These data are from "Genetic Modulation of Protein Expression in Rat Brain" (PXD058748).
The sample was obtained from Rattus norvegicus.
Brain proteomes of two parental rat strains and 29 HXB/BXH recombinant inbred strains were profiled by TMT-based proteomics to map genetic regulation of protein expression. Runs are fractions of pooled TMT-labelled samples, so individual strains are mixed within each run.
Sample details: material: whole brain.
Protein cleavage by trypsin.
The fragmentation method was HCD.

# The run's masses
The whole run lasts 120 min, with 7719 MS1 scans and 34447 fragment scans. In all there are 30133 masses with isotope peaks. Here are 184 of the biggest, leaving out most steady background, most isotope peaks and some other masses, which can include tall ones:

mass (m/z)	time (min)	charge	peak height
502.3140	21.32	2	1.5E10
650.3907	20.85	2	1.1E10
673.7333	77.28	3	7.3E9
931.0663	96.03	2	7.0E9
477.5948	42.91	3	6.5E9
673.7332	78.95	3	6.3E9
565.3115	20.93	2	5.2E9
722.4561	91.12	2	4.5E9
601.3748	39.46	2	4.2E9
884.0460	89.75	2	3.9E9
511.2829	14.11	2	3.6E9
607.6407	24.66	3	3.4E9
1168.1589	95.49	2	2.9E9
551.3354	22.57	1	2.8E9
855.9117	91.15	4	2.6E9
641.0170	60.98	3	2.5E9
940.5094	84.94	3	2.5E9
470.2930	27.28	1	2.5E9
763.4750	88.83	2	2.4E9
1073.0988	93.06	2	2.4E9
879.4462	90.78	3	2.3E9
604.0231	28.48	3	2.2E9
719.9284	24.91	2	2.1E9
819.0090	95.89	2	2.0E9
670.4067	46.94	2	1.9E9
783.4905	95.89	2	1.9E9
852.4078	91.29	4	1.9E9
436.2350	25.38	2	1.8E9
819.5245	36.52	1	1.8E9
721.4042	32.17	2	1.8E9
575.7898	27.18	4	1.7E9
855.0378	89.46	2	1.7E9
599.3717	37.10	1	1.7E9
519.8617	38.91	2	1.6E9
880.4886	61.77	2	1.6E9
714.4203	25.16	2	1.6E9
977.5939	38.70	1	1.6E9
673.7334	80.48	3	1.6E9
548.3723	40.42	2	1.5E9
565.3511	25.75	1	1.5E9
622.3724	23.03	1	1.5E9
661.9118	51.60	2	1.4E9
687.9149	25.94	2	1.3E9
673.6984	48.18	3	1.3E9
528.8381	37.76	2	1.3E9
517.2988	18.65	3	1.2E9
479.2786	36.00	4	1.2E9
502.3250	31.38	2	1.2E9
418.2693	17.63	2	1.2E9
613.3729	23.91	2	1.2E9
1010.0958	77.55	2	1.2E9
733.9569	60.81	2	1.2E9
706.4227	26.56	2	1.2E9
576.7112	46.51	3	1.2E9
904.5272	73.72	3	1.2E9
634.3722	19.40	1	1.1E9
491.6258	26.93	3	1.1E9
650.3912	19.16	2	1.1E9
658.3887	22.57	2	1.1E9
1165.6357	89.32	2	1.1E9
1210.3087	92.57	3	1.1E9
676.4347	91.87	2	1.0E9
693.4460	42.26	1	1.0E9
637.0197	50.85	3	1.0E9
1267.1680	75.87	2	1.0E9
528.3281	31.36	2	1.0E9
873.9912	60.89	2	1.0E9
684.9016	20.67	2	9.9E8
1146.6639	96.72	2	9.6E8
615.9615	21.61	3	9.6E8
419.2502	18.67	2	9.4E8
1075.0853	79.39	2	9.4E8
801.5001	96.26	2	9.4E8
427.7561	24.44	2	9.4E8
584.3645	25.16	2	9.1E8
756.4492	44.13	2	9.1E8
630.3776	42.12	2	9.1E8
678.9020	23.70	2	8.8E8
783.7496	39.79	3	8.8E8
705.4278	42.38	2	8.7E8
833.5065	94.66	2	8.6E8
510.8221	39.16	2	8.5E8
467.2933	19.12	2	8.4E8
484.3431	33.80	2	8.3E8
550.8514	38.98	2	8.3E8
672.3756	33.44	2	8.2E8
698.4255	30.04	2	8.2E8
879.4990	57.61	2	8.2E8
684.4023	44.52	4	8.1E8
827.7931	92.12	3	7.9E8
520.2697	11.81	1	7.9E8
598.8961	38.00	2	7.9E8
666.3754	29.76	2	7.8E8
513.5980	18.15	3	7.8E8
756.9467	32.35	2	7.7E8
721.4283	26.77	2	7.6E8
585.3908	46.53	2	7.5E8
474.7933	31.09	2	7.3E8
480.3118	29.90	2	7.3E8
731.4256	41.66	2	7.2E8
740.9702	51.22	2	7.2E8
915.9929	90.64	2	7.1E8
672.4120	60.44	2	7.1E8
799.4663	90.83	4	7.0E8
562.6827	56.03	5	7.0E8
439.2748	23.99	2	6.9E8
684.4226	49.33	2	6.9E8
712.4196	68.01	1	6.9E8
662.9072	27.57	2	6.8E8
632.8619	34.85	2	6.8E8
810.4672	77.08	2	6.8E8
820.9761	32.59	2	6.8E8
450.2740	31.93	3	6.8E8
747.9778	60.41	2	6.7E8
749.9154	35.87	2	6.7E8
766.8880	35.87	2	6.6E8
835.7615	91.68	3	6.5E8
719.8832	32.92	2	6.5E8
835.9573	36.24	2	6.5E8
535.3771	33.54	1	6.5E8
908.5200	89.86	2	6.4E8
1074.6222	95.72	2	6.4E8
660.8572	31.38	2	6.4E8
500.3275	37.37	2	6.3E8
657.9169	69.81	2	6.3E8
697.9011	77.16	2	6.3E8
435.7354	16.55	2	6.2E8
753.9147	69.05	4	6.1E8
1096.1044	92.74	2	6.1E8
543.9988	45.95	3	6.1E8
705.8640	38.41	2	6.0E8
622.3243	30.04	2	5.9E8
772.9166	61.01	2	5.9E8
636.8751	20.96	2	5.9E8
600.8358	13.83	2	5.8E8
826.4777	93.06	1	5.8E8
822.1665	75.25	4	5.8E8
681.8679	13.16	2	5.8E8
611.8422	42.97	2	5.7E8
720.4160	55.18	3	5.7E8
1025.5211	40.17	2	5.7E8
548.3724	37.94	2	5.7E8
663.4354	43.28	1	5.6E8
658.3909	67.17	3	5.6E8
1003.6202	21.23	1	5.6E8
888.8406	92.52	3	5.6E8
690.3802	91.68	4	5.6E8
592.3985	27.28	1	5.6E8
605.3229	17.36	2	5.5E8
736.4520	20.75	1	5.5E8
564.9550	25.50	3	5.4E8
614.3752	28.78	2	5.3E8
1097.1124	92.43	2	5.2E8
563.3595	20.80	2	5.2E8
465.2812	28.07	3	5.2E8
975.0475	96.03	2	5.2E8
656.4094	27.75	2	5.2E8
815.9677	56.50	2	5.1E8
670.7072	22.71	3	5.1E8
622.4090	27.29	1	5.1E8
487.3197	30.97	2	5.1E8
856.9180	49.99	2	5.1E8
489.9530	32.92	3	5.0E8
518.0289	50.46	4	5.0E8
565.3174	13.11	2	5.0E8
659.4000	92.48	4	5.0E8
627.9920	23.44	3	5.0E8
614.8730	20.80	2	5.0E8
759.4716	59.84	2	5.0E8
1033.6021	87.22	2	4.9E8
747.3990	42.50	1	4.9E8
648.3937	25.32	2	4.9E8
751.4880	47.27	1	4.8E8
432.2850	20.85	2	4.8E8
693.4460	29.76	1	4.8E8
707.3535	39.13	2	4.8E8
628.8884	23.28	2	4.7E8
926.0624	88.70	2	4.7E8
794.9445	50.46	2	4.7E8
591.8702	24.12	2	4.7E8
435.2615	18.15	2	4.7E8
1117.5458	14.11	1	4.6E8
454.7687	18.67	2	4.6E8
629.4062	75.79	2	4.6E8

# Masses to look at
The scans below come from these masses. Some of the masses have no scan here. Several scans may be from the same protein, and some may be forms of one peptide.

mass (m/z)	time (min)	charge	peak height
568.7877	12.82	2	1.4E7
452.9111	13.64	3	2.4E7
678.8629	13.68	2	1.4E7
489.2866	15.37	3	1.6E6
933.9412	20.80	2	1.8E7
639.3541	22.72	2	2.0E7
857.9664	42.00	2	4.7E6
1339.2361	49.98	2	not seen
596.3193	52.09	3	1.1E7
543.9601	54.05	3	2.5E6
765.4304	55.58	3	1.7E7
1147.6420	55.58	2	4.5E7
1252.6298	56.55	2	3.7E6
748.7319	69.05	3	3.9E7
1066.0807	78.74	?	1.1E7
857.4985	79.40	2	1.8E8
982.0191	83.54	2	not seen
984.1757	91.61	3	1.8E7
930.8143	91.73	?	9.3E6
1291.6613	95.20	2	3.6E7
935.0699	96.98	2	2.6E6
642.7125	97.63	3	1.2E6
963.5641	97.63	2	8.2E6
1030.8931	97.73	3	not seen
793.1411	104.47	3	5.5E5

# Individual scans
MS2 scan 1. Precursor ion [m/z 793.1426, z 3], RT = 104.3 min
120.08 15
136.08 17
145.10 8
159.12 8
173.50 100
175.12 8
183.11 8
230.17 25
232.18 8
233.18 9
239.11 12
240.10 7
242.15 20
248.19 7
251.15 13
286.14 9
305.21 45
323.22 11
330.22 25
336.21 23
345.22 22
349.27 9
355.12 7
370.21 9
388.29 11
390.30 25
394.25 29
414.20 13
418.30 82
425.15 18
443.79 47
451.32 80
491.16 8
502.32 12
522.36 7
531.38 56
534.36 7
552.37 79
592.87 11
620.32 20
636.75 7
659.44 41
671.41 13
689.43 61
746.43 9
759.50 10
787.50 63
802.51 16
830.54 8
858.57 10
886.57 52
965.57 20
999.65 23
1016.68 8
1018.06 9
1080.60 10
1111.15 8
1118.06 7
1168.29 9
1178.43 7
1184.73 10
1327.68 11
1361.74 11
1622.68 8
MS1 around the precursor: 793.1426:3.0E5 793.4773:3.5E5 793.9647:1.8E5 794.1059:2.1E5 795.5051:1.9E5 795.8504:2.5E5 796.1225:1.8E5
Putative peptide: [+304.2071]-IIQQVLQGLDYLHTK[+304.2071] (prob. 99%)
Source protein: SRSF protein kinase 1 (Srpk1, A0A9K3Y6Q8)
Labelled peaks: immonium Y at 136.08; internal HT at 239.11; internal IQ at 242.15; internal LH at 251.15; internal GLD at 286.14; intact tag at 305.21; y3-H2O^2+ at 336.21; y3^2+ at 345.22; internal IQQ at 370.21; a1 at 390.30; internal QGLD at 414.20; b1 at 418.30; y1 at 451.32; b2 at 531.38; y2-H2O at 534.36; y2 at 552.37; b3 at 659.44; y3-H2O at 671.41; y3 at 689.43; y10^2+ at 746.43; a4 at 759.50; b4 at 787.50; y4 at 802.51; a5 at 858.57; b5 at 886.57; y5 at 965.57; b6 at 999.65; y6 at 1080.60; b8 at 1184.73; y9-NH3 at 1361.74

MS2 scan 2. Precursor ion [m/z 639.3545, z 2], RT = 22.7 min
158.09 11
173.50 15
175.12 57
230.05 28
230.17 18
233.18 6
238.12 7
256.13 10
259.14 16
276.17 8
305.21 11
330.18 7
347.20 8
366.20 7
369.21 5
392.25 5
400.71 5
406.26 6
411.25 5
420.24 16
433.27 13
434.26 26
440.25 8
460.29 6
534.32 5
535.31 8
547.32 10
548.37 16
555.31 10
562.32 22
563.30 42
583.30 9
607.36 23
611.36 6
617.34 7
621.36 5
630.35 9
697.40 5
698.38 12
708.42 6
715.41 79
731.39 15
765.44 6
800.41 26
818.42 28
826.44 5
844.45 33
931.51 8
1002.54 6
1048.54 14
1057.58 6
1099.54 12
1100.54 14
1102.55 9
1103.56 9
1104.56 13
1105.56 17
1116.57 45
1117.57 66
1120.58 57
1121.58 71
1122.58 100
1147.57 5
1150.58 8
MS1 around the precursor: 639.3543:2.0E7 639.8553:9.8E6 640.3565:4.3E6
Putative peptide: [+304.2071]-EEPASLATR (prob. 99%)
Source protein: RAS protein activator like 1 (Rasal1, D3ZHY9)
Labelled peaks: y1-NH3 at 158.09; y1 at 175.12; internal PAS-H2O at 238.12; internal PAS at 256.13; y2-NH3 at 259.14; y2 at 276.17; intact tag at 305.21; y3-NH3 at 330.18; y3 at 347.20; internal PASL at 369.21; a1 at 406.26; b1 at 434.26; internal PASLA at 440.25; y4 at 460.29; a2 at 535.31; y5 at 547.32; b2 at 563.30; p-H2O^2+ at 630.35; y7-H2O at 697.40; y7-NH3 at 698.38; y7 at 715.41; b4 at 731.39; b5-H2O at 800.41; b5 at 818.42; y8-H2O at 826.44; y8 at 844.45; b6 at 931.51; b7 at 1002.54

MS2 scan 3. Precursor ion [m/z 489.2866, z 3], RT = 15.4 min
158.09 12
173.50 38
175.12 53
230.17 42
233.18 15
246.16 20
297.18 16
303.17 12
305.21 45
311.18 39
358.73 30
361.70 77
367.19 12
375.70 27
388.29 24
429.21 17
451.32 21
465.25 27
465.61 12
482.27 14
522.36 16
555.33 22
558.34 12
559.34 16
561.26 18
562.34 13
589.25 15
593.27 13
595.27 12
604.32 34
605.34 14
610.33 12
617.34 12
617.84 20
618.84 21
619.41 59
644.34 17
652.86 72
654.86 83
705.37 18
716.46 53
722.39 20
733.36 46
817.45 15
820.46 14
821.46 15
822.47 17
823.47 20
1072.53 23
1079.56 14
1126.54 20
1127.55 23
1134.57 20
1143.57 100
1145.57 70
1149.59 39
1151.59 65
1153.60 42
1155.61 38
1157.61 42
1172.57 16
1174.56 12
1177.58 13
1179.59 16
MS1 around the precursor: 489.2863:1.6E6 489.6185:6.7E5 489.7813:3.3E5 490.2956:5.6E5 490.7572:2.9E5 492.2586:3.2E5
Putative peptide: [+304.2071]-C[+57.0215]REPPK[+304.2071]A (prob. 95%)
Source protein: Probable proton-coupled zinc antiporter SLC30A3 (Slc30a3, Q6QIX3)
Labelled peaks: intact tag at 305.21; b2^2+ at 311.18; y4^2+ at 358.73; b3-NH3^2+ at 367.19; b3^2+ at 375.70; b1 at 465.25; y2 at 522.36; b2-NH3 at 604.32; y3 at 619.41; y4 at 716.46; a3 at 722.39; b3-NH3 at 733.36

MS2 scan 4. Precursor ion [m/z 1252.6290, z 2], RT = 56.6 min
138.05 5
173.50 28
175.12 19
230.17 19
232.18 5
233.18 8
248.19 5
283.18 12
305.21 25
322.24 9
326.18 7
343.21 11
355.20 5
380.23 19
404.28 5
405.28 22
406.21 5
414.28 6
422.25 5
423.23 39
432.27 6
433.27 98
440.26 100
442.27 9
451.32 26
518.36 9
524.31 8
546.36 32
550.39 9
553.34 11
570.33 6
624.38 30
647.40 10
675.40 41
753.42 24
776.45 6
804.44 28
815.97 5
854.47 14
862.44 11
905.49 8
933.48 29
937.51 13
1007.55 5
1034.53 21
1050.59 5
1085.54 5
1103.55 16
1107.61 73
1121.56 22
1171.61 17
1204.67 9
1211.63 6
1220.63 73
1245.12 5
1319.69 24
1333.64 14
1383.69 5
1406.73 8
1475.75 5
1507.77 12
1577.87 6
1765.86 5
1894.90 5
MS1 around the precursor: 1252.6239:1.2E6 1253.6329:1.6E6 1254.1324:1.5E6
Putative peptide: [+304.2071]-QLEEETSPDGIM[+15.9949]TEALPPAR (prob. 99%)
Source protein: NADH dehydrogenase [ubiquinone] 1 beta subcomplex subunit 9 (Ndufb9, B5DER0)
Labelled peaks: y1 at 175.12; intact tag at 305.21; y3-NH3 at 326.18; y3 at 343.21; a1 at 405.28; y4-H2O at 422.25; y4-NH3 at 423.23; b1 at 433.27; y4 at 440.26; a2 at 518.36; b2 at 546.36; y5 at 553.34; y6 at 624.38; a3 at 647.40; b3 at 675.40; y7 at 753.42; a4 at 776.45; b4 at 804.44; y8 at 854.47; a5 at 905.49; b5 at 933.48; y9-CH4SO at 937.51; b6 at 1034.53; y10-CH4SO at 1050.59; b7-H2O at 1103.55; y11-CH4SO at 1107.61; b7 at 1121.56; y11 at 1171.61; p-CH4SO^2+ at 1220.63; y13-CH4SO at 1319.69; b9 at 1333.64; y13 at 1383.69; y14-CH4SO at 1406.73; y15-CH4SO at 1507.77; y17-CH4SO at 1765.86; y18-CH4SO at 1894.90

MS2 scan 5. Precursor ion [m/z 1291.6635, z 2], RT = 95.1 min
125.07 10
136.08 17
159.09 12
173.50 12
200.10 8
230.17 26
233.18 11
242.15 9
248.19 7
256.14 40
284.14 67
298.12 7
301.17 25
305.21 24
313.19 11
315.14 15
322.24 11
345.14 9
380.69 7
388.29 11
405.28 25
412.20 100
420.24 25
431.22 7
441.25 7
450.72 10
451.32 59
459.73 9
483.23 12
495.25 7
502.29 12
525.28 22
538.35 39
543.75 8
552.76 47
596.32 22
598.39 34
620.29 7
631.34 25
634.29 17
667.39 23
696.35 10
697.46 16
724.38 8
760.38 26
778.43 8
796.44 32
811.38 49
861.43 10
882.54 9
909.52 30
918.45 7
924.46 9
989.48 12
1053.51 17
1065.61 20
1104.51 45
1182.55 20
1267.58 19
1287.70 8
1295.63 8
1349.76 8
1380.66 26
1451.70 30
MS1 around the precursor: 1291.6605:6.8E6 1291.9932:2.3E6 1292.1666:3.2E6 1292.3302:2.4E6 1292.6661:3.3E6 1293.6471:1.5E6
Putative peptide: [+304.2071]-DFEDIEEIGSGGFGQVFK[+304.2071] (prob. 99%)
Source protein: Interferon-induced, double-stranded RNA-activated protein kinase (Eif2ak2, Q63184)
Labelled peaks: intact tag at 305.21; b1 at 420.24; y1 at 451.32; y2 at 598.39; b3 at 696.35; y3 at 697.46; b4 at 811.38; y5 at 882.54; b5 at 924.46; b6 at 1053.51; b7 at 1182.55; y10 at 1287.70; b8 at 1295.63

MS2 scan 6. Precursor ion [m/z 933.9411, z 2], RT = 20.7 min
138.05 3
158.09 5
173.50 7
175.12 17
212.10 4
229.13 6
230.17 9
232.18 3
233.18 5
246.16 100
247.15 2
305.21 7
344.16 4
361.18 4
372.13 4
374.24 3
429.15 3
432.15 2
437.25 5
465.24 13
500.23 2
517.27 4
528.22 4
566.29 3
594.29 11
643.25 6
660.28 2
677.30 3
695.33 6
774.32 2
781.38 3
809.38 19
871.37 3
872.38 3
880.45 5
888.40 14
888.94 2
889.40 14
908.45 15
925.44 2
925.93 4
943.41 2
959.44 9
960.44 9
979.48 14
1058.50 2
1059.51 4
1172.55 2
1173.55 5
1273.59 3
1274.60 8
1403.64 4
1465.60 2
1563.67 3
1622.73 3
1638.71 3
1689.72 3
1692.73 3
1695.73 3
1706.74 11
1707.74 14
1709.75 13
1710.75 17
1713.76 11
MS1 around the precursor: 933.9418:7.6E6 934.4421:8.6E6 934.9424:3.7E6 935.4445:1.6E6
Putative peptide: [+304.2071]-C[+57.0215]ETNVAPNC[+57.0215]GVDAR (prob. 99%)
Source protein: Protein kinase C epsilon type (Prkce, P09216)
Labelled peaks: y1-NH3 at 158.09; y1 at 175.12; internal PN at 212.10; y2-NH3 at 229.13; y2 at 246.16; intact tag at 305.21; y3-NH3 at 344.16; y3 at 361.18; internal PNC[+57.0215] at 372.13; internal PNC[+57.0215]G at 429.15; internal C[+57.0215]GVD at 432.15; a1 at 437.25; b1 at 465.24; y5 at 517.27; internal PNC[+57.0215]GV at 528.22; a2 at 566.29; b2 at 594.29; internal PNC[+57.0215]GVD at 643.25; y6-NH3 at 660.28; y6 at 677.30; b3 at 695.33; y7-NH3 at 774.32; a4 at 781.38; b4 at 809.38; y8-NH3 at 871.37; y8-NH3 isotope at 872.38; a5 at 880.45; y8 at 888.40; y8 isotope at 889.40; b5 at 908.45; y9 at 959.44; y9 isotope at 960.44; b6 at 979.48; y10 at 1058.50; b7-NH3 at 1059.51; y11 at 1172.55; b8-NH3 at 1173.55; y12 at 1273.59

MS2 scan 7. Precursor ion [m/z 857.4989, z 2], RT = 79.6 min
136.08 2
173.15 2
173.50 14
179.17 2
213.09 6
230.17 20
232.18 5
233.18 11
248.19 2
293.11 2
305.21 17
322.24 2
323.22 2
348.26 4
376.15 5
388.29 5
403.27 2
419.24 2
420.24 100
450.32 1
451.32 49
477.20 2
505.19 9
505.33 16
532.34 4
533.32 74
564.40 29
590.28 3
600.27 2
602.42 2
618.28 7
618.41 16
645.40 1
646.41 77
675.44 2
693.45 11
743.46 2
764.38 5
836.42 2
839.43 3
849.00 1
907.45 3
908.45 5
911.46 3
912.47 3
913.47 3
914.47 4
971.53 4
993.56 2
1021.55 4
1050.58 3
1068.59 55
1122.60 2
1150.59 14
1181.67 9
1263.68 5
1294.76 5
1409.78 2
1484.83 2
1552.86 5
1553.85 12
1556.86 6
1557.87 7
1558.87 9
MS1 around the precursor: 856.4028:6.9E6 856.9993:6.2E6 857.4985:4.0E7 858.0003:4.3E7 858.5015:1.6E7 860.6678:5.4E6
Putative peptide: [+304.2071]-DILPDYELK[+304.2071] (prob. 99%)
Source protein: Gamma-aminobutyric acid type B receptor subunit 1 (Gabbr1, Q9Z0U4)
Labelled peaks: immonium Y at 136.08; internal PD at 213.09; internal YE at 293.11; intact tag at 305.21; internal PDY at 376.15; b1 at 420.24; y1 at 451.32; internal PDYE at 505.19; a2 at 505.33; b2 at 533.32; y2 at 564.40; internal PDYEL at 618.28; a3 at 618.41; b3 at 646.41; y3-H2O at 675.44; y3 at 693.45; b4 at 743.46; y5 at 971.53; a6 at 993.56; b6 at 1021.55; y6-H2O at 1050.58; y6 at 1068.59; a7 at 1122.60; b7 at 1150.59; y7 at 1181.67; b8 at 1263.68; y8 at 1294.76

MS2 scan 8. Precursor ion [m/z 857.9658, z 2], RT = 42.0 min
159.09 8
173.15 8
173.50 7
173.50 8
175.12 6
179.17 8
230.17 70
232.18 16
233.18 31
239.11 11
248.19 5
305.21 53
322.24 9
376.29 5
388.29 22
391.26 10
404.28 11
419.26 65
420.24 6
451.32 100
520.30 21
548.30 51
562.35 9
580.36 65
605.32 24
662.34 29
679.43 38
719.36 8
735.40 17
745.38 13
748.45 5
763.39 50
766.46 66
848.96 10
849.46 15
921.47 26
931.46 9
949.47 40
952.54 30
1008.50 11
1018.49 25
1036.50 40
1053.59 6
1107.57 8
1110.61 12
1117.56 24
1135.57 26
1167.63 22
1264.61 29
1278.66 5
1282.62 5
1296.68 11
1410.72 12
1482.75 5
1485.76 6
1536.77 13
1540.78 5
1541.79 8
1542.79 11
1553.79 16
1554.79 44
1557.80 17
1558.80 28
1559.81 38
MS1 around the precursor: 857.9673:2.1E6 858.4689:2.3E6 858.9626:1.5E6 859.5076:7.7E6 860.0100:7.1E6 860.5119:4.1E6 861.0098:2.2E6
Putative peptide: [+304.2071]-NEGGTWSVEK[+304.2071] (prob. 99%)
Source protein: Methanethiol oxidase (Selenbp1, Q8VIF7)
Labelled peaks: immonium W at 159.09; intact tag at 305.21; a1 at 391.26; b1 at 419.26; y1 at 451.32; a2 at 520.30; b2 at 548.30; y2-H2O at 562.35; y2 at 580.36; b3 at 605.32; b4 at 662.34; y3 at 679.43; a5 at 735.40; b5-H2O at 745.38; y4-H2O at 748.45; b5 at 763.39; y4 at 766.46; p-H2O^2+ at 848.96; p-NH3^2+ at 849.46; a6 at 921.47; b6-H2O at 931.46; b6 at 949.47; y5 at 952.54; a7 at 1008.50; b7-H2O at 1018.49; b7 at 1036.50; y6 at 1053.59; a8 at 1107.57; y7 at 1110.61; b8-H2O at 1117.56; b8 at 1135.57; y8 at 1167.63; b9 at 1264.61; y9-H2O at 1278.66; y9 at 1296.68

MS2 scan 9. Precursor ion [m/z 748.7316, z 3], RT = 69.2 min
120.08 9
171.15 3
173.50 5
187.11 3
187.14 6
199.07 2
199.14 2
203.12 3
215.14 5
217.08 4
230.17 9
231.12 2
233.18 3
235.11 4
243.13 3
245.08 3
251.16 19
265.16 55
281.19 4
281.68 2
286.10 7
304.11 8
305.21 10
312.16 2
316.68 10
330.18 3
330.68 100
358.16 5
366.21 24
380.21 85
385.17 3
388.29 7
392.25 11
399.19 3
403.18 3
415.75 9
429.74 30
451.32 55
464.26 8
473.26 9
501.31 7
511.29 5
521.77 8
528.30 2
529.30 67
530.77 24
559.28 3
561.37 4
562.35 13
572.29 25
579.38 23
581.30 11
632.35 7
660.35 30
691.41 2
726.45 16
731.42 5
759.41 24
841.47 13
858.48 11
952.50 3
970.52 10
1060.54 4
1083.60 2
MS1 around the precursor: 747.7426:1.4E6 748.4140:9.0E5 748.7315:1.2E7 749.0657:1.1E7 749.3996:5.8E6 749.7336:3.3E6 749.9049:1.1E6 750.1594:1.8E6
Putative peptide: [+304.2071]-SHMVVSDTLEDFQK[+304.2071] (prob. 99%)
Source protein: Bifunctional glutamate/proline--tRNA ligase (Eprs1, A0A8I6GJ92)
Labelled peaks: immonium F at 120.08; internal VV-CO at 171.15; internal VS at 187.11; internal TL-CO at 187.14; internal DT-H2O at 199.07; internal VV at 199.14; internal MV-CO at 203.12; internal TL at 215.14; internal DT at 217.08; internal MV at 231.12; internal LE at 243.13; internal ED at 245.08; b2^2+ at 265.16; y2-NH3^2+ at 281.68; internal SDT-H2O at 286.10; internal SDT at 304.11; intact tag at 305.21; b3^2+ at 330.68; internal LED at 358.16; b4^2+ at 380.21; b1 at 392.25; internal VSDT at 403.18; b5^2+ at 429.74; y1 at 451.32; b6-H2O^2+ at 464.26; b6^2+ at 473.26; a2 at 501.31; b2-H2O at 511.29; b7-H2O^2+ at 521.77; b2 at 529.30; b7^2+ at 530.77; y2-H2O at 561.37; y2-NH3 at 562.35; b8-H2O^2+ at 572.29; y2 at 579.38; b8^2+ at 581.30; a3 at 632.35; b3 at 660.35; y3 at 726.45; a4 at 731.42; b4 at 759.41; y4 at 841.47; b5 at 858.48; y5-H2O at 952.50; y5 at 970.52; b7 at 1060.54; y6 at 1083.60

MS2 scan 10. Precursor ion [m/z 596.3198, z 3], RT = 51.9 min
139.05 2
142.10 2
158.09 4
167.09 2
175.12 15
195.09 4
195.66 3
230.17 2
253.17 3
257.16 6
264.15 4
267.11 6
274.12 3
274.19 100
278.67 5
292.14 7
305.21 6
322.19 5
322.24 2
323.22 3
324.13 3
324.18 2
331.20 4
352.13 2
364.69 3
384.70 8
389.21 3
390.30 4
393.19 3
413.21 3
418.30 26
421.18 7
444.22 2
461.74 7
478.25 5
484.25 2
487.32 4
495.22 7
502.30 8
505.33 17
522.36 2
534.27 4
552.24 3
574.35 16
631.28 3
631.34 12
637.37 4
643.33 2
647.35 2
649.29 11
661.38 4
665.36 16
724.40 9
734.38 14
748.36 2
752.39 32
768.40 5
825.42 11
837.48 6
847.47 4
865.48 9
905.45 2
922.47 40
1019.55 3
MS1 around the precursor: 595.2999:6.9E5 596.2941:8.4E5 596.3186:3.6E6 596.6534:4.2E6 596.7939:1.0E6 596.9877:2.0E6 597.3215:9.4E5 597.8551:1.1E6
Putative peptide: [+304.2071]-LSC[+57.0215]SLPGHELDVR (prob. 99%)
Source protein: Phospholipase A-2-activating protein (Plaa, P54319)
Labelled peaks: y1-NH3 at 158.09; internal GH-CO at 167.09; y1 at 175.12; internal GH at 195.09; y2-NH3 at 257.16; internal HE at 267.11; y2 at 274.19; internal PGH at 292.14; intact tag at 305.21; internal GHE at 324.13; y6^2+ at 384.70; y3 at 389.21; a1 at 390.30; y7^2+ at 413.21; b1 at 418.30; internal PGHE at 421.18; y8^2+ at 461.74; b2-H2O at 487.32; internal HELD at 495.22; y4 at 502.30; b2 at 505.33; internal PGHEL at 534.27; y5 at 631.34; a3 at 637.37; b9^2+ at 643.33; b3-H2O at 647.35; internal PGHELD at 649.29; b3 at 665.36; a4 at 724.40; b4-H2O at 734.38; b4 at 752.39; y6 at 768.40; y7 at 825.42; a5 at 837.48; b5-H2O at 847.47; b5 at 865.48; y8-NH3 at 905.45; y8 at 922.47; b7 at 1019.55

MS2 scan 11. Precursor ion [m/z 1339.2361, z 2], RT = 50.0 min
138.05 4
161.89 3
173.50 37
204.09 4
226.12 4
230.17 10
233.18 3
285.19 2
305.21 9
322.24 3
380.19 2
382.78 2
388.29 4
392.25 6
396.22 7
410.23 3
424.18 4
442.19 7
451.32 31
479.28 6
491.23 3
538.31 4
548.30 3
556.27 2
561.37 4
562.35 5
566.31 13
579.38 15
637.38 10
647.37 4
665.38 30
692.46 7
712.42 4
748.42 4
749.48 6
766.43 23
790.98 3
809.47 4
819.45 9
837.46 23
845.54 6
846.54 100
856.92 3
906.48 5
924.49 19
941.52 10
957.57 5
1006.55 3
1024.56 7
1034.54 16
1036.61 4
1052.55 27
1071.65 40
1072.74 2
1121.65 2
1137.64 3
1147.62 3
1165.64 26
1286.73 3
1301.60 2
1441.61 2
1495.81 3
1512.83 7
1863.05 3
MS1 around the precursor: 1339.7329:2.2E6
Putative peptide: [+304.2071]-SSSVTASQLPESQPQPGLQK[+304.2071] (prob. 99%)
Source protein: Proline-rich coiled-coil 2B (Prrc2b, D3ZZ51)
Labelled peaks: internal QP at 226.12; intact tag at 305.21; internal PQPG at 380.19; b1 at 392.25; internal QPGL at 396.22; internal PESQ at 442.19; y1 at 451.32; b2 at 479.28; a3 at 538.31; b3-H2O at 548.30; y2-H2O at 561.37; y2-NH3 at 562.35; b3 at 566.31; y2 at 579.38; a4 at 637.38; b4-H2O at 647.37; b4 at 665.38; y3 at 692.46; b5-H2O at 748.42; y4 at 749.48; b5 at 766.43; a6 at 809.47; b6-H2O at 819.45; b6 at 837.46; y5 at 846.54; b7-H2O at 906.48; b7 at 924.49; y6-NH3 at 957.57; a8 at 1024.56; b8-H2O at 1034.54; b8 at 1052.55; y7 at 1071.65; a9 at 1137.64; b9-H2O at 1147.62; b9 at 1165.64; y9 at 1286.73; y11-NH3 at 1495.81; y11 at 1512.83

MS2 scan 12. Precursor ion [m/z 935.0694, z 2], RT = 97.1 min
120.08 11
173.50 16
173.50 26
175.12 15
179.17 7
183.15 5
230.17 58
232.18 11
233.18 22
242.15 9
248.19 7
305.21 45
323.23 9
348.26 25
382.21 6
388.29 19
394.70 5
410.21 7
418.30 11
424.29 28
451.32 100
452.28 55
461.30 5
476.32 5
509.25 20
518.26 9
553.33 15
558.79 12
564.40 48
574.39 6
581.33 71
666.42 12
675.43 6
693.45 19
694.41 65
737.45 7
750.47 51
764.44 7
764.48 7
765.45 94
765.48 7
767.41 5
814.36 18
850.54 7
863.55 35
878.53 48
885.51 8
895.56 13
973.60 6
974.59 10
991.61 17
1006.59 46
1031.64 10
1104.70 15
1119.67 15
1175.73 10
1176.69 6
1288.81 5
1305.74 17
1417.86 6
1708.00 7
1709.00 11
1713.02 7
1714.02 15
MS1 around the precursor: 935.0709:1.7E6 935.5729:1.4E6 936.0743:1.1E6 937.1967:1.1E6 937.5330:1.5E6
Putative peptide: [+304.2071]-FELALQLGELK[+304.2071] (prob. 99%)
Source protein: Coatomer subunit beta' (Copb2, O35142)
Labelled peaks: immonium F at 120.08; internal LQ at 242.15; intact tag at 305.21; a1 at 424.29; y1 at 451.32; b1 at 452.28; a2 at 553.33; y2 at 564.40; b2 at 581.33; a3 at 666.42; y3-H2O at 675.43; y3 at 693.45; b3 at 694.41; a4 at 737.45; y4 at 750.47; b4 at 765.45; a5 at 850.54; y5 at 863.55; b5 at 878.53; y6-H2O at 973.60; y6-NH3 at 974.59; y6 at 991.61; b6 at 1006.59; y7 at 1104.70; b7 at 1119.67; y8 at 1175.73; b8 at 1176.69; y9 at 1288.81; b9 at 1305.74; y10 at 1417.86

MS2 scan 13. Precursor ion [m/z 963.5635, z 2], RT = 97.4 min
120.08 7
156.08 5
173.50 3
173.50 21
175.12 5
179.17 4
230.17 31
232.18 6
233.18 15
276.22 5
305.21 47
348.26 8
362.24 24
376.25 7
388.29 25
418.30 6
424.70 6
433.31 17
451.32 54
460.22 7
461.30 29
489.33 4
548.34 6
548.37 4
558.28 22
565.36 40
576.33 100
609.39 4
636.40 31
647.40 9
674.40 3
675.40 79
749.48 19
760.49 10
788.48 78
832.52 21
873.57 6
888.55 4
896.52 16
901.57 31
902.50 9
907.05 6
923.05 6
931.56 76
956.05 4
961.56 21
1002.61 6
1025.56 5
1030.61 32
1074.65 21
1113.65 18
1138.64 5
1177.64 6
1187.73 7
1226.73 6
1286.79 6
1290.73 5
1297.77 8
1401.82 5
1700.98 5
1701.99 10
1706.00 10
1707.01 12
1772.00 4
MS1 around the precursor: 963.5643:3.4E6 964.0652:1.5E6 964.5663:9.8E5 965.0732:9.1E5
Putative peptide: [+304.2071]-GVDVIIEM[+15.9949]LANK[+304.2071] (prob. 99%)
Source protein: Quinone oxidoreductase (Cryz, Q6AYT0)
Labelled peaks: intact tag at 305.21; b1 at 362.24; a2 at 433.31; y1 at 451.32; b2 at 461.30; a3 at 548.34; y2 at 565.36; b3 at 576.33; y3 at 636.40; a4 at 647.40; b4 at 675.40; y4 at 749.48; a5 at 760.49; b5 at 788.48; y5-CH4SO at 832.52; a6 at 873.57; y5 at 896.52; b6 at 901.57; p-CH4SO^2+ at 931.56; y6-CH4SO at 961.56; a7 at 1002.61; y6 at 1025.56; b7 at 1030.61; y7-CH4SO at 1074.65; b8-CH4SO at 1113.65; y7 at 1138.64; b8 at 1177.64; y8-CH4SO at 1187.73; b9-CH4SO at 1226.73; y9-CH4SO at 1286.79; b9 at 1290.73; b10-CH4SO at 1297.77; y10-CH4SO at 1401.82

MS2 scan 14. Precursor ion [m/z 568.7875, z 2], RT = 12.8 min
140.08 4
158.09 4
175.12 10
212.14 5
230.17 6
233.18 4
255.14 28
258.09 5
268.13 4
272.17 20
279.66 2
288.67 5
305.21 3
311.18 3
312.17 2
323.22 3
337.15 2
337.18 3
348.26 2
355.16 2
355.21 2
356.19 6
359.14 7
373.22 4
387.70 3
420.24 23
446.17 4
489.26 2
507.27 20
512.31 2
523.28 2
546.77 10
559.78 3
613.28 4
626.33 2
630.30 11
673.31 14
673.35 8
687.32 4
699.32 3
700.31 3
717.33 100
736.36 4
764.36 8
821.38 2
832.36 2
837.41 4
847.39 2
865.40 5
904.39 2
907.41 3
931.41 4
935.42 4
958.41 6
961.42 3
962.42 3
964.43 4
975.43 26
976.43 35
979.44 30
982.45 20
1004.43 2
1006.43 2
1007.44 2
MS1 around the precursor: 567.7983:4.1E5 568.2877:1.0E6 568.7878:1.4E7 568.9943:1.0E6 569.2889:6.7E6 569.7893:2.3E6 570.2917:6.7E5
Putative peptide: [+304.2071]-DSPC[+57.0215]TPR (prob. 99%)
Source protein: Regulatory associated protein of MTOR, complex 1 (Rptor, D3ZDU2)
Labelled peaks: y1-NH3 at 158.09; y1 at 175.12; y2-NH3 at 255.14; internal PC[+57.0215] at 258.09; y2 at 272.17; intact tag at 305.21; y3-H2O at 355.21; y3-NH3 at 356.19; internal PC[+57.0215]T at 359.14; y3 at 373.22; b1 at 420.24; internal SPC[+57.0215]T at 446.17; b2-H2O at 489.26; b2 at 507.27; p-H2O^2+ at 559.78; y5-NH3 at 613.28; y5 at 630.30; y6-H2O at 699.32; y6-NH3 at 700.31; y6 at 717.33; a4 at 736.36; b4 at 764.36; a5 at 837.41; b5-H2O at 847.39; b5 at 865.40

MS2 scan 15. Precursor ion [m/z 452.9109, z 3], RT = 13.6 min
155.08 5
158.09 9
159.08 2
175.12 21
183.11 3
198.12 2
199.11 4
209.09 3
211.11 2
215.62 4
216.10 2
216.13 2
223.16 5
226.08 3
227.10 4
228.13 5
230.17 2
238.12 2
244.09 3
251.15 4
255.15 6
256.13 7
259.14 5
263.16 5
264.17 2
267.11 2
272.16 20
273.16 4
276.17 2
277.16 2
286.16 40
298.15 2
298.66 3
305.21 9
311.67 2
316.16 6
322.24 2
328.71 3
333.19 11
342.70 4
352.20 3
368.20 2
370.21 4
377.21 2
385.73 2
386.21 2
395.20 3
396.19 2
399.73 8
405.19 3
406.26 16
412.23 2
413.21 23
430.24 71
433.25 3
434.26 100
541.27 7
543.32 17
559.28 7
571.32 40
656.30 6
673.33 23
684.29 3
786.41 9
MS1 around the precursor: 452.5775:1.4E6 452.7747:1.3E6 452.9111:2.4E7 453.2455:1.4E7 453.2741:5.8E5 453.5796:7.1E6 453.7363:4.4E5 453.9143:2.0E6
Putative peptide: [+304.2071]-EHLNEPGTR (prob. 99%)
Source protein: Phospholipase A-2-activating protein (Plaa, P54319)
Labelled peaks: internal PG at 155.08; y1-NH3 at 158.09; internal GT at 159.08; y1 at 175.12; internal EP-CO at 199.11; internal EP-H2O at 209.09; y4^2+ at 215.62; internal NE-CO at 216.10; internal HL-CO at 223.16; internal NE-H2O at 226.08; internal EP at 227.10; internal LN at 228.13; internal PGT-H2O at 238.12; internal NE at 244.09; internal HL at 251.15; internal PGT at 256.13; y2-NH3 at 259.14; y2 at 276.17; b2-H2O^2+ at 277.16; b2^2+ at 286.16; intact tag at 305.21; y3-NH3 at 316.16; y3 at 333.19; b3^2+ at 342.70; b4^2+ at 399.73; a1 at 406.26; y4-H2O at 412.23; y4-NH3 at 413.21; y4 at 430.24; b1 at 434.26; a2 at 543.32; y5 at 559.28; b2 at 571.32; y6-NH3 at 656.30; y6 at 673.33; y7 at 786.41

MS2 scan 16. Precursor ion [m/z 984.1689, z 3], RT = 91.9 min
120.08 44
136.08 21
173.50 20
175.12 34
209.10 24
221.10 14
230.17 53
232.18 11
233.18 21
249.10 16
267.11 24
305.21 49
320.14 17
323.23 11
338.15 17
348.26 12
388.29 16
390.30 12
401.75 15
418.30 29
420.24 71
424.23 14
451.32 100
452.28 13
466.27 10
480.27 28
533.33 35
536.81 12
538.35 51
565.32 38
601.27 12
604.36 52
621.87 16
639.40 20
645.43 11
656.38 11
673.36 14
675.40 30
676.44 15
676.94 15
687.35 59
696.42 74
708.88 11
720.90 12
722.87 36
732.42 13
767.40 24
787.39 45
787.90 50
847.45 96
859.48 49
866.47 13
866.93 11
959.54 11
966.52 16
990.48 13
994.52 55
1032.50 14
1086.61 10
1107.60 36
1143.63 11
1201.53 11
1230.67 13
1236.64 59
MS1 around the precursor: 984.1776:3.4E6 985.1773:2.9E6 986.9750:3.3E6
Putative peptide: [+304.2071]-DIAAGDFIEHAEFSGNLYGTSK[+304.2071] (prob. 99%)
Source protein: Guanylate kinase (Guk1, A6HEY0)
Labelled peaks: immonium F at 120.08; immonium Y at 136.08; internal HA at 209.10; internal EH-H2O at 249.10; internal EH at 267.11; intact tag at 305.21; internal EHA-H2O at 320.14; internal EHA at 338.15; b1 at 420.24; y1 at 451.32; b2 at 533.33; y2 at 538.35; b3 at 604.36; y3 at 639.40; b4 at 675.40; b10^2+ at 687.35; y4 at 696.42; b11^2+ at 722.87; b5 at 732.42; b12^2+ at 787.39; b12^2+ isotope at 787.90; b6 at 847.45; y5 at 859.48; a7 at 966.52; b7 at 994.52; y7 at 1086.61; b8 at 1107.60; y8 at 1143.63; y9 at 1230.67; b9 at 1236.64

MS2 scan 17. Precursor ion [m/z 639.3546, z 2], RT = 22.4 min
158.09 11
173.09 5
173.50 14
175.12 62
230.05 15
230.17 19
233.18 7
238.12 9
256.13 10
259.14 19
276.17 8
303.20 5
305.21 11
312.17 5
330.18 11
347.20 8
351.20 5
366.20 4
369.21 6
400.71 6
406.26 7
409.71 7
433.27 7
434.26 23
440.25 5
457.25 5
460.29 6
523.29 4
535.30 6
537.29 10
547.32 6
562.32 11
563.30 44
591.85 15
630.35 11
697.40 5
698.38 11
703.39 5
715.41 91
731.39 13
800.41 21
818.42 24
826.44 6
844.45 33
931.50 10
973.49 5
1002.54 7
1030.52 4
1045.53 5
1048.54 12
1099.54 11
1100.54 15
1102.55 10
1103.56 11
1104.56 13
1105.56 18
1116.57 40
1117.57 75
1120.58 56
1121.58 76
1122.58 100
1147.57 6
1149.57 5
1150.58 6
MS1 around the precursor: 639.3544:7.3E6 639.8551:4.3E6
The same precursor as scan 2 and at about the same time. The peaks in common include scan 2's b7, y1, y2, y3, y4, y5, y7 and y8.
Putative peptide: [+304.2071]-EEPASLATR (prob. 99%)
Source protein: RAS protein activator like 1 (Rasal1, D3ZHY9)
Labelled peaks: y1-NH3 at 158.09; internal AT at 173.09; y1 at 175.12; internal PAS-H2O at 238.12; internal PAS at 256.13; y2-NH3 at 259.14; y2 at 276.17; intact tag at 305.21; y3-NH3 at 330.18; y3 at 347.20; internal PASL at 369.21; a1 at 406.26; b1 at 434.26; internal PASLA at 440.25; y4 at 460.29; a2 at 535.30; y5 at 547.32; b2 at 563.30; p-H2O^2+ at 630.35; y7-H2O at 697.40; y7-NH3 at 698.38; a4 at 703.39; y7 at 715.41; b4 at 731.39; b5-H2O at 800.41; b5 at 818.42; y8-H2O at 826.44; y8 at 844.45; b6 at 931.50; b7 at 1002.54

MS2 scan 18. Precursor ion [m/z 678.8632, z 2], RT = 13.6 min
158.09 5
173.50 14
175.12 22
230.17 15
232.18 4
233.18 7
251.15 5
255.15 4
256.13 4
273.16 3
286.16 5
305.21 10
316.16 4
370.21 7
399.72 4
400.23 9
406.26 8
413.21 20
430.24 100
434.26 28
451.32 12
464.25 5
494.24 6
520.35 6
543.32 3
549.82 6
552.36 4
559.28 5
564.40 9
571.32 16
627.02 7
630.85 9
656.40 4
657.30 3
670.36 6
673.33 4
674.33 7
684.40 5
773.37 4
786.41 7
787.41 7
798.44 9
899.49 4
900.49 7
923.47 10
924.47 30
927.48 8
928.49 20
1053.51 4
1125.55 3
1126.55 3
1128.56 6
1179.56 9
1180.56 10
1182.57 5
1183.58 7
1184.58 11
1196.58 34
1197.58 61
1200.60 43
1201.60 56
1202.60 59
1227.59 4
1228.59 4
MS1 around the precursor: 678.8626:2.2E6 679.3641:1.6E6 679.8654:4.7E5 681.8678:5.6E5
Same neutral mass as scan 15, in a different charge state and at about the same time. Recurring here: scan 15's b1, b2, b4^2+, y1, y4, y5, y6 and y7.
Putative peptide: [+304.2071]-EHLNEPGTR (prob. 99%)
Source protein: Phospholipase A-2-activating protein (Plaa, P54319)
Labelled peaks: y1-NH3 at 158.09; y1 at 175.12; internal PGT at 256.13; intact tag at 305.21; y3-NH3 at 316.16; b4^2+ at 399.72; a1 at 406.26; y4-NH3 at 413.21; y4 at 430.24; b1 at 434.26; b5^2+ at 464.25; internal HLNE at 494.24; a2 at 543.32; y5 at 559.28; b2 at 571.32; a3 at 656.40; y6 at 673.33; b3 at 684.40; y7 at 786.41; y7 isotope at 787.41; b4 at 798.44; a5 at 899.49; y8 at 923.47; b5 at 927.48

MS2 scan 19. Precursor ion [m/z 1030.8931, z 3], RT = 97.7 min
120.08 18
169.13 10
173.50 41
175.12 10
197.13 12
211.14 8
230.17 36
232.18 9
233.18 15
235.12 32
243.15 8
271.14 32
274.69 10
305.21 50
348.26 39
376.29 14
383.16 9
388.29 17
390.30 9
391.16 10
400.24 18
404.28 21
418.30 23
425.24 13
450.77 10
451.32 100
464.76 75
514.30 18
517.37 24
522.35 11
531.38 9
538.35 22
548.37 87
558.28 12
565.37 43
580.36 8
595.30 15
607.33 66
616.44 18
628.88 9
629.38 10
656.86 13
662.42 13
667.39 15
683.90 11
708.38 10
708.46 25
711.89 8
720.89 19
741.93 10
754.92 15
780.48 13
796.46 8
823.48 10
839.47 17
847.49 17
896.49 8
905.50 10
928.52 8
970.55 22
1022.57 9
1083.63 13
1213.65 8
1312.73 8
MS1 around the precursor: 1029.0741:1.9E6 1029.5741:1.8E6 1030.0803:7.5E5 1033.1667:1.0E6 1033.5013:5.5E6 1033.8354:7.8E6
Putative peptide: [+304.2071]-LFPHEVADVQPVLDMFTGQNPK[+304.2071] (prob. 99%)
Source protein: Tubulin-specific chaperone D (Tbcd, A0A8I5ZJB6)
Labelled peaks: immonium F at 120.08; internal PV-CO at 169.13; internal PV at 197.13; internal PH at 235.12; y2^2+ at 274.69; intact tag at 305.21; a1 at 390.30; b4^2+ at 400.24; b1 at 418.30; internal PVLD at 425.24; y1 at 451.32; b5^2+ at 464.76; b6^2+ at 514.30; y2 at 548.37; b2 at 565.37; b8^2+ at 607.33; b9^2+ at 656.86; b3 at 662.42; b10-H2O^2+ at 711.89; b10^2+ at 720.89; y5 at 847.49; b5 at 928.52; b8 at 1213.65; b9 at 1312.73

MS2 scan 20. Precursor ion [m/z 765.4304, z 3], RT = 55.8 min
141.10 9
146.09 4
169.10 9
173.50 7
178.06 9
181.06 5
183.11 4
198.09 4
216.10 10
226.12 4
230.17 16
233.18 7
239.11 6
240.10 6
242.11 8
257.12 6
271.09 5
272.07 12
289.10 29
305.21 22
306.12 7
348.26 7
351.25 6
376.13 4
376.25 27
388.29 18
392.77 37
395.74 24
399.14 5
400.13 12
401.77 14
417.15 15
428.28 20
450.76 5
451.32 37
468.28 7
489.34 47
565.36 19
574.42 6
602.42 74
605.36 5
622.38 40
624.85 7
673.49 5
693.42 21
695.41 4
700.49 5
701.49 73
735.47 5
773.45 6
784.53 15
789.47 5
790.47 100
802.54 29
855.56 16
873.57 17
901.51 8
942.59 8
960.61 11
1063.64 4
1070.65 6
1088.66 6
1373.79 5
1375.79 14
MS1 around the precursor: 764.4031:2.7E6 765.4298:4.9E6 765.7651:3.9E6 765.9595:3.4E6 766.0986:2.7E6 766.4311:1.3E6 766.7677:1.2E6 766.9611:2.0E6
Putative peptide: [+304.2071]-ALLVTASQC[+57.0215]QQPAGNK[+304.2071] (prob. 99%)
Source protein: Adenylyl cyclase-associated protein 1 (Cap1, Q08163)
Labelled peaks: internal PA-CO at 141.10; internal PA at 169.10; internal SQ-H2O at 198.09; internal SQ at 216.10; internal QP at 226.12; internal QQ at 257.12; internal QC[+57.0215] at 289.10; intact tag at 305.21; a1 at 348.26; internal SQC[+57.0215] at 376.13; b1 at 376.25; y5^2+ at 395.74; internal QC[+57.0215]Q at 417.15; y1 at 451.32; b2 at 489.34; y2 at 565.36; a3 at 574.42; b3 at 602.42; y3-NH3 at 605.36; y3 at 622.38; a4 at 673.49; y4 at 693.42; b4 at 701.49; y5-NH3 at 773.45; b5-H2O at 784.53; y5 at 790.47; b5 at 802.54; b6-H2O at 855.56; b6 at 873.57; y6-NH3 at 901.51; b7-H2O at 942.59; b7 at 960.61; b8-H2O at 1070.65; b8 at 1088.66

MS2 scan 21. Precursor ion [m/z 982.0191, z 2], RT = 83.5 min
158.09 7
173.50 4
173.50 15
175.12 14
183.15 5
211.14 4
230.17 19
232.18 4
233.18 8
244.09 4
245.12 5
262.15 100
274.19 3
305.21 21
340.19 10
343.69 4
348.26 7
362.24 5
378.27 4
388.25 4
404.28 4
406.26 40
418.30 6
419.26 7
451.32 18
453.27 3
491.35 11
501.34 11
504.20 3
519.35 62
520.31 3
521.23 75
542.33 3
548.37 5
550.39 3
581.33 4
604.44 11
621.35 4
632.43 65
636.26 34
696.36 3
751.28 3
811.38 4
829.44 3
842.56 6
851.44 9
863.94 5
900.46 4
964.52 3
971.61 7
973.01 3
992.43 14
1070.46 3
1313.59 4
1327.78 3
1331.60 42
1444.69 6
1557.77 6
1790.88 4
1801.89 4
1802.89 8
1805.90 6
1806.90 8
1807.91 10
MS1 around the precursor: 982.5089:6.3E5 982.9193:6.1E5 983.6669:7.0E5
Putative peptide: [+304.2071]-TLLPLELQDDGSDSR (prob. 99%)
Source protein: Vacuolar protein sorting-associated protein 72 homolog (Vps72, F7FDV0)
Labelled peaks: y1-NH3 at 158.09; y1 at 175.12; internal LP-CO at 183.15; internal LP at 211.14; internal QD at 244.09; y2-NH3 at 245.12; y2 at 262.15; intact tag at 305.21; internal PLE at 340.19; a1 at 378.27; b1 at 406.26; internal LPLE at 453.27; a2 at 491.35; b2-H2O at 501.34; y5-NH3 at 504.20; b2 at 519.35; y5 at 521.23; internal PLELQ at 581.33; a3 at 604.44; b3 at 632.43; y6 at 636.26; internal PLELQD at 696.36; y7 at 751.28; b5 at 842.56; b6 at 971.61; p-H2O^2+ at 973.01; y9 at 992.43; y12-H2O at 1313.59; b9 at 1327.78; y12 at 1331.60; y13 at 1444.69; y14 at 1557.77

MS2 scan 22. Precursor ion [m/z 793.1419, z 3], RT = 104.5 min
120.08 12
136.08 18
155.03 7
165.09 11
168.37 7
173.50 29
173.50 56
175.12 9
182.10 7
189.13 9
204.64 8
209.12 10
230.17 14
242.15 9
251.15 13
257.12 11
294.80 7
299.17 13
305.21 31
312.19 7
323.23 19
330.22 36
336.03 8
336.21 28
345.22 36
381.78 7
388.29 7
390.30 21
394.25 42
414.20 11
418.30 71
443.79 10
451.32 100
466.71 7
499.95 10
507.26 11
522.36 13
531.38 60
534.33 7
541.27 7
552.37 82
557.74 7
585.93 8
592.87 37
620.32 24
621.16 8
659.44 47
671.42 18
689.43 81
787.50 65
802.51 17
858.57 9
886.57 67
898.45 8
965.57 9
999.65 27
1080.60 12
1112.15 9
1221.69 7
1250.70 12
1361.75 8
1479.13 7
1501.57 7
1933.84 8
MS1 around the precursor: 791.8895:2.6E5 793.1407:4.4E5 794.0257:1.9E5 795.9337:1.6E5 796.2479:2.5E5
Same precursor as scan 1 and at about the same time. Recurring here: scan 1's b6, y1, y2, y3, y3^2+, y4, y5 and y6.
Putative peptide: [+304.2071]-IIQQVLQGLDYLHTK[+304.2071] (prob. 99%)
Source protein: SRSF protein kinase 1 (Srpk1, A0A9K3Y6Q8)
Labelled peaks: immonium Y at 136.08; internal IQ at 242.15; internal LH at 251.15; internal QQ at 257.12; internal LQG at 299.17; intact tag at 305.21; y3-H2O^2+ at 336.21; y3^2+ at 345.22; a1 at 390.30; internal QGLD at 414.20; b1 at 418.30; y1 at 451.32; b2 at 531.38; y2 at 552.37; b3 at 659.44; y3-H2O at 671.42; y3 at 689.43; b4 at 787.50; y4 at 802.51; a5 at 858.57; b5 at 886.57; y5 at 965.57; b6 at 999.65; y6 at 1080.60; y8 at 1250.70; y9-NH3 at 1361.75

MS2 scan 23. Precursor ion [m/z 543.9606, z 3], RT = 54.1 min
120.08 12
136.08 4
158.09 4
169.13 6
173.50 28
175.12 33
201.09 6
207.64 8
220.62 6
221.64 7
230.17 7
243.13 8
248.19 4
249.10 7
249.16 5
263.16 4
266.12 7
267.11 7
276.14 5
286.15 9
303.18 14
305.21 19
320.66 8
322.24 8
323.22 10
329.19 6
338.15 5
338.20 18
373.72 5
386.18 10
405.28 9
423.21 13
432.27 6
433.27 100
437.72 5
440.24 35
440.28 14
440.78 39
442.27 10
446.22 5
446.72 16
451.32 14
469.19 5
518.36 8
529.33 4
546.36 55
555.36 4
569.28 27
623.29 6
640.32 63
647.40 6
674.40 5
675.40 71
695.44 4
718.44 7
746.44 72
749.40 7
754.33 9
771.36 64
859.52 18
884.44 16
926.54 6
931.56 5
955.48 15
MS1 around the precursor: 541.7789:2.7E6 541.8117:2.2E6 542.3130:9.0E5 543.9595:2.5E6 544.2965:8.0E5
Putative peptide: [+304.2071]-QLEALMAEHQR (prob. 99%)
Source protein: Pericentriolar material 1 (Pcm1, A0A8I5ZUW5)
Labelled peaks: y1-NH3 at 158.09; y1 at 175.12; internal EA at 201.09; y3^2+ at 220.62; internal LE at 243.13; internal EH-H2O at 249.10; internal HQ at 266.12; internal EH at 267.11; y4-H2O^2+ at 276.14; y2-NH3 at 286.15; y2 at 303.18; intact tag at 305.21; y5^2+ at 320.66; internal AEH at 338.15; y6^2+ at 386.18; a1 at 405.28; y3-NH3 at 423.21; b1 at 433.27; y3 at 440.24; internal MAEH at 469.19; a2 at 518.36; b2-NH3 at 529.33; b2 at 546.36; y4 at 569.28; y5-NH3 at 623.29; y5 at 640.32; a3 at 647.40; b3 at 675.40; a4 at 718.44; b4 at 746.44; y6-NH3 at 754.33; y6 at 771.36; b5 at 859.52; y7 at 884.44; y8 at 955.48

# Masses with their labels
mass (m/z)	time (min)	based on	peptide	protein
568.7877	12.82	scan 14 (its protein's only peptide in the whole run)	[+304.2071]-DSPC[+57.0215]TPR	Rptor (rests on one peptide)
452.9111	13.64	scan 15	[+304.2071]-EHLNEPGTR	Plaa
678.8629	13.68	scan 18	[+304.2071]-EHLNEPGTR	Plaa
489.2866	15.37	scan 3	[+304.2071]-C[+57.0215]REPPK[+304.2071]A	Slc30a3
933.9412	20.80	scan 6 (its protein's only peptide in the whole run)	[+304.2071]-C[+57.0215]ETNVAPNC[+57.0215]GVDAR	Prkce (rests on one peptide)
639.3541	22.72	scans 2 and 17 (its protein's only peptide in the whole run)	[+304.2071]-EEPASLATR	Rasal1 (rests on one peptide)
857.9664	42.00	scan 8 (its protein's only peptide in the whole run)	[+304.2071]-NEGGTWSVEK[+304.2071]	Selenbp1 (rests on one peptide)
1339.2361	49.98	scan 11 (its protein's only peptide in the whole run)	[+304.2071]-SSSVTASQLPESQPQPGLQK[+304.2071]	Prrc2b (rests on one peptide)
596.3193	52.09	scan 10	[+304.2071]-LSC[+57.0215]SLPGHELDVR	Plaa
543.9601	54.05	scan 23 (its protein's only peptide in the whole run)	[+304.2071]-QLEALMAEHQR	Pcm1 (rests on one peptide)
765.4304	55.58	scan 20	[+304.2071]-ALLVTASQC[+57.0215]QQPAGNK[+304.2071]	Cap1
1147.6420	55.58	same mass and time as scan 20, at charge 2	[+304.2071]-ALLVTASQC[+57.0215]QQPAGNK[+304.2071]	Cap1
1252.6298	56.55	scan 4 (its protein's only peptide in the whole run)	[+304.2071]-QLEEETSPDGIM[+15.9949]TEALPPAR	Ndufb9 (rests on one peptide)
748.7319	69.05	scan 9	[+304.2071]-SHMVVSDTLEDFQK[+304.2071]	Eprs1
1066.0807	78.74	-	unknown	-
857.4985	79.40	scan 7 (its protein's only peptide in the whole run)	[+304.2071]-DILPDYELK[+304.2071]	Gabbr1 (rests on one peptide)
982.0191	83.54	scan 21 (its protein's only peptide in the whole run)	[+304.2071]-TLLPLELQDDGSDSR	Vps72 (rests on one peptide)
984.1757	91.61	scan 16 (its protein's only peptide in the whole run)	[+304.2071]-DIAAGDFIEHAEFSGNLYGTSK[+304.2071]	Guk1 (rests on one peptide)
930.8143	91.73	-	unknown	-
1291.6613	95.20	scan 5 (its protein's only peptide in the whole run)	[+304.2071]-DFEDIEEIGSGGFGQVFK[+304.2071]	Eif2ak2 (rests on one peptide)
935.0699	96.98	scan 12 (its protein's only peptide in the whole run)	[+304.2071]-FELALQLGELK[+304.2071]	Copb2 (rests on one peptide)
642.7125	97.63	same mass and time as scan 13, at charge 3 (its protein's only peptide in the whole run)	[+304.2071]-GVDVIIEM[+15.9949]LANK[+304.2071]	Cryz (rests on one peptide)
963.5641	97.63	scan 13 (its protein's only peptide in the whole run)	[+304.2071]-GVDVIIEM[+15.9949]LANK[+304.2071]	Cryz (rests on one peptide)
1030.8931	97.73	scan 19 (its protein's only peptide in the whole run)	[+304.2071]-LFPHEVADVQPVLDMFTGQNPK[+304.2071]	Tbcd (rests on one peptide)
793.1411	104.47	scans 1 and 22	[+304.2071]-IIQQVLQGLDYLHTK[+304.2071]	Srpk1

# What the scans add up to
- Scans 10, 15 and 18: 2 peptides of Phospholipase A-2-activating protein (Plaa, P54319). These scans cover residues 10-22 and 341-349 of its 795 residues.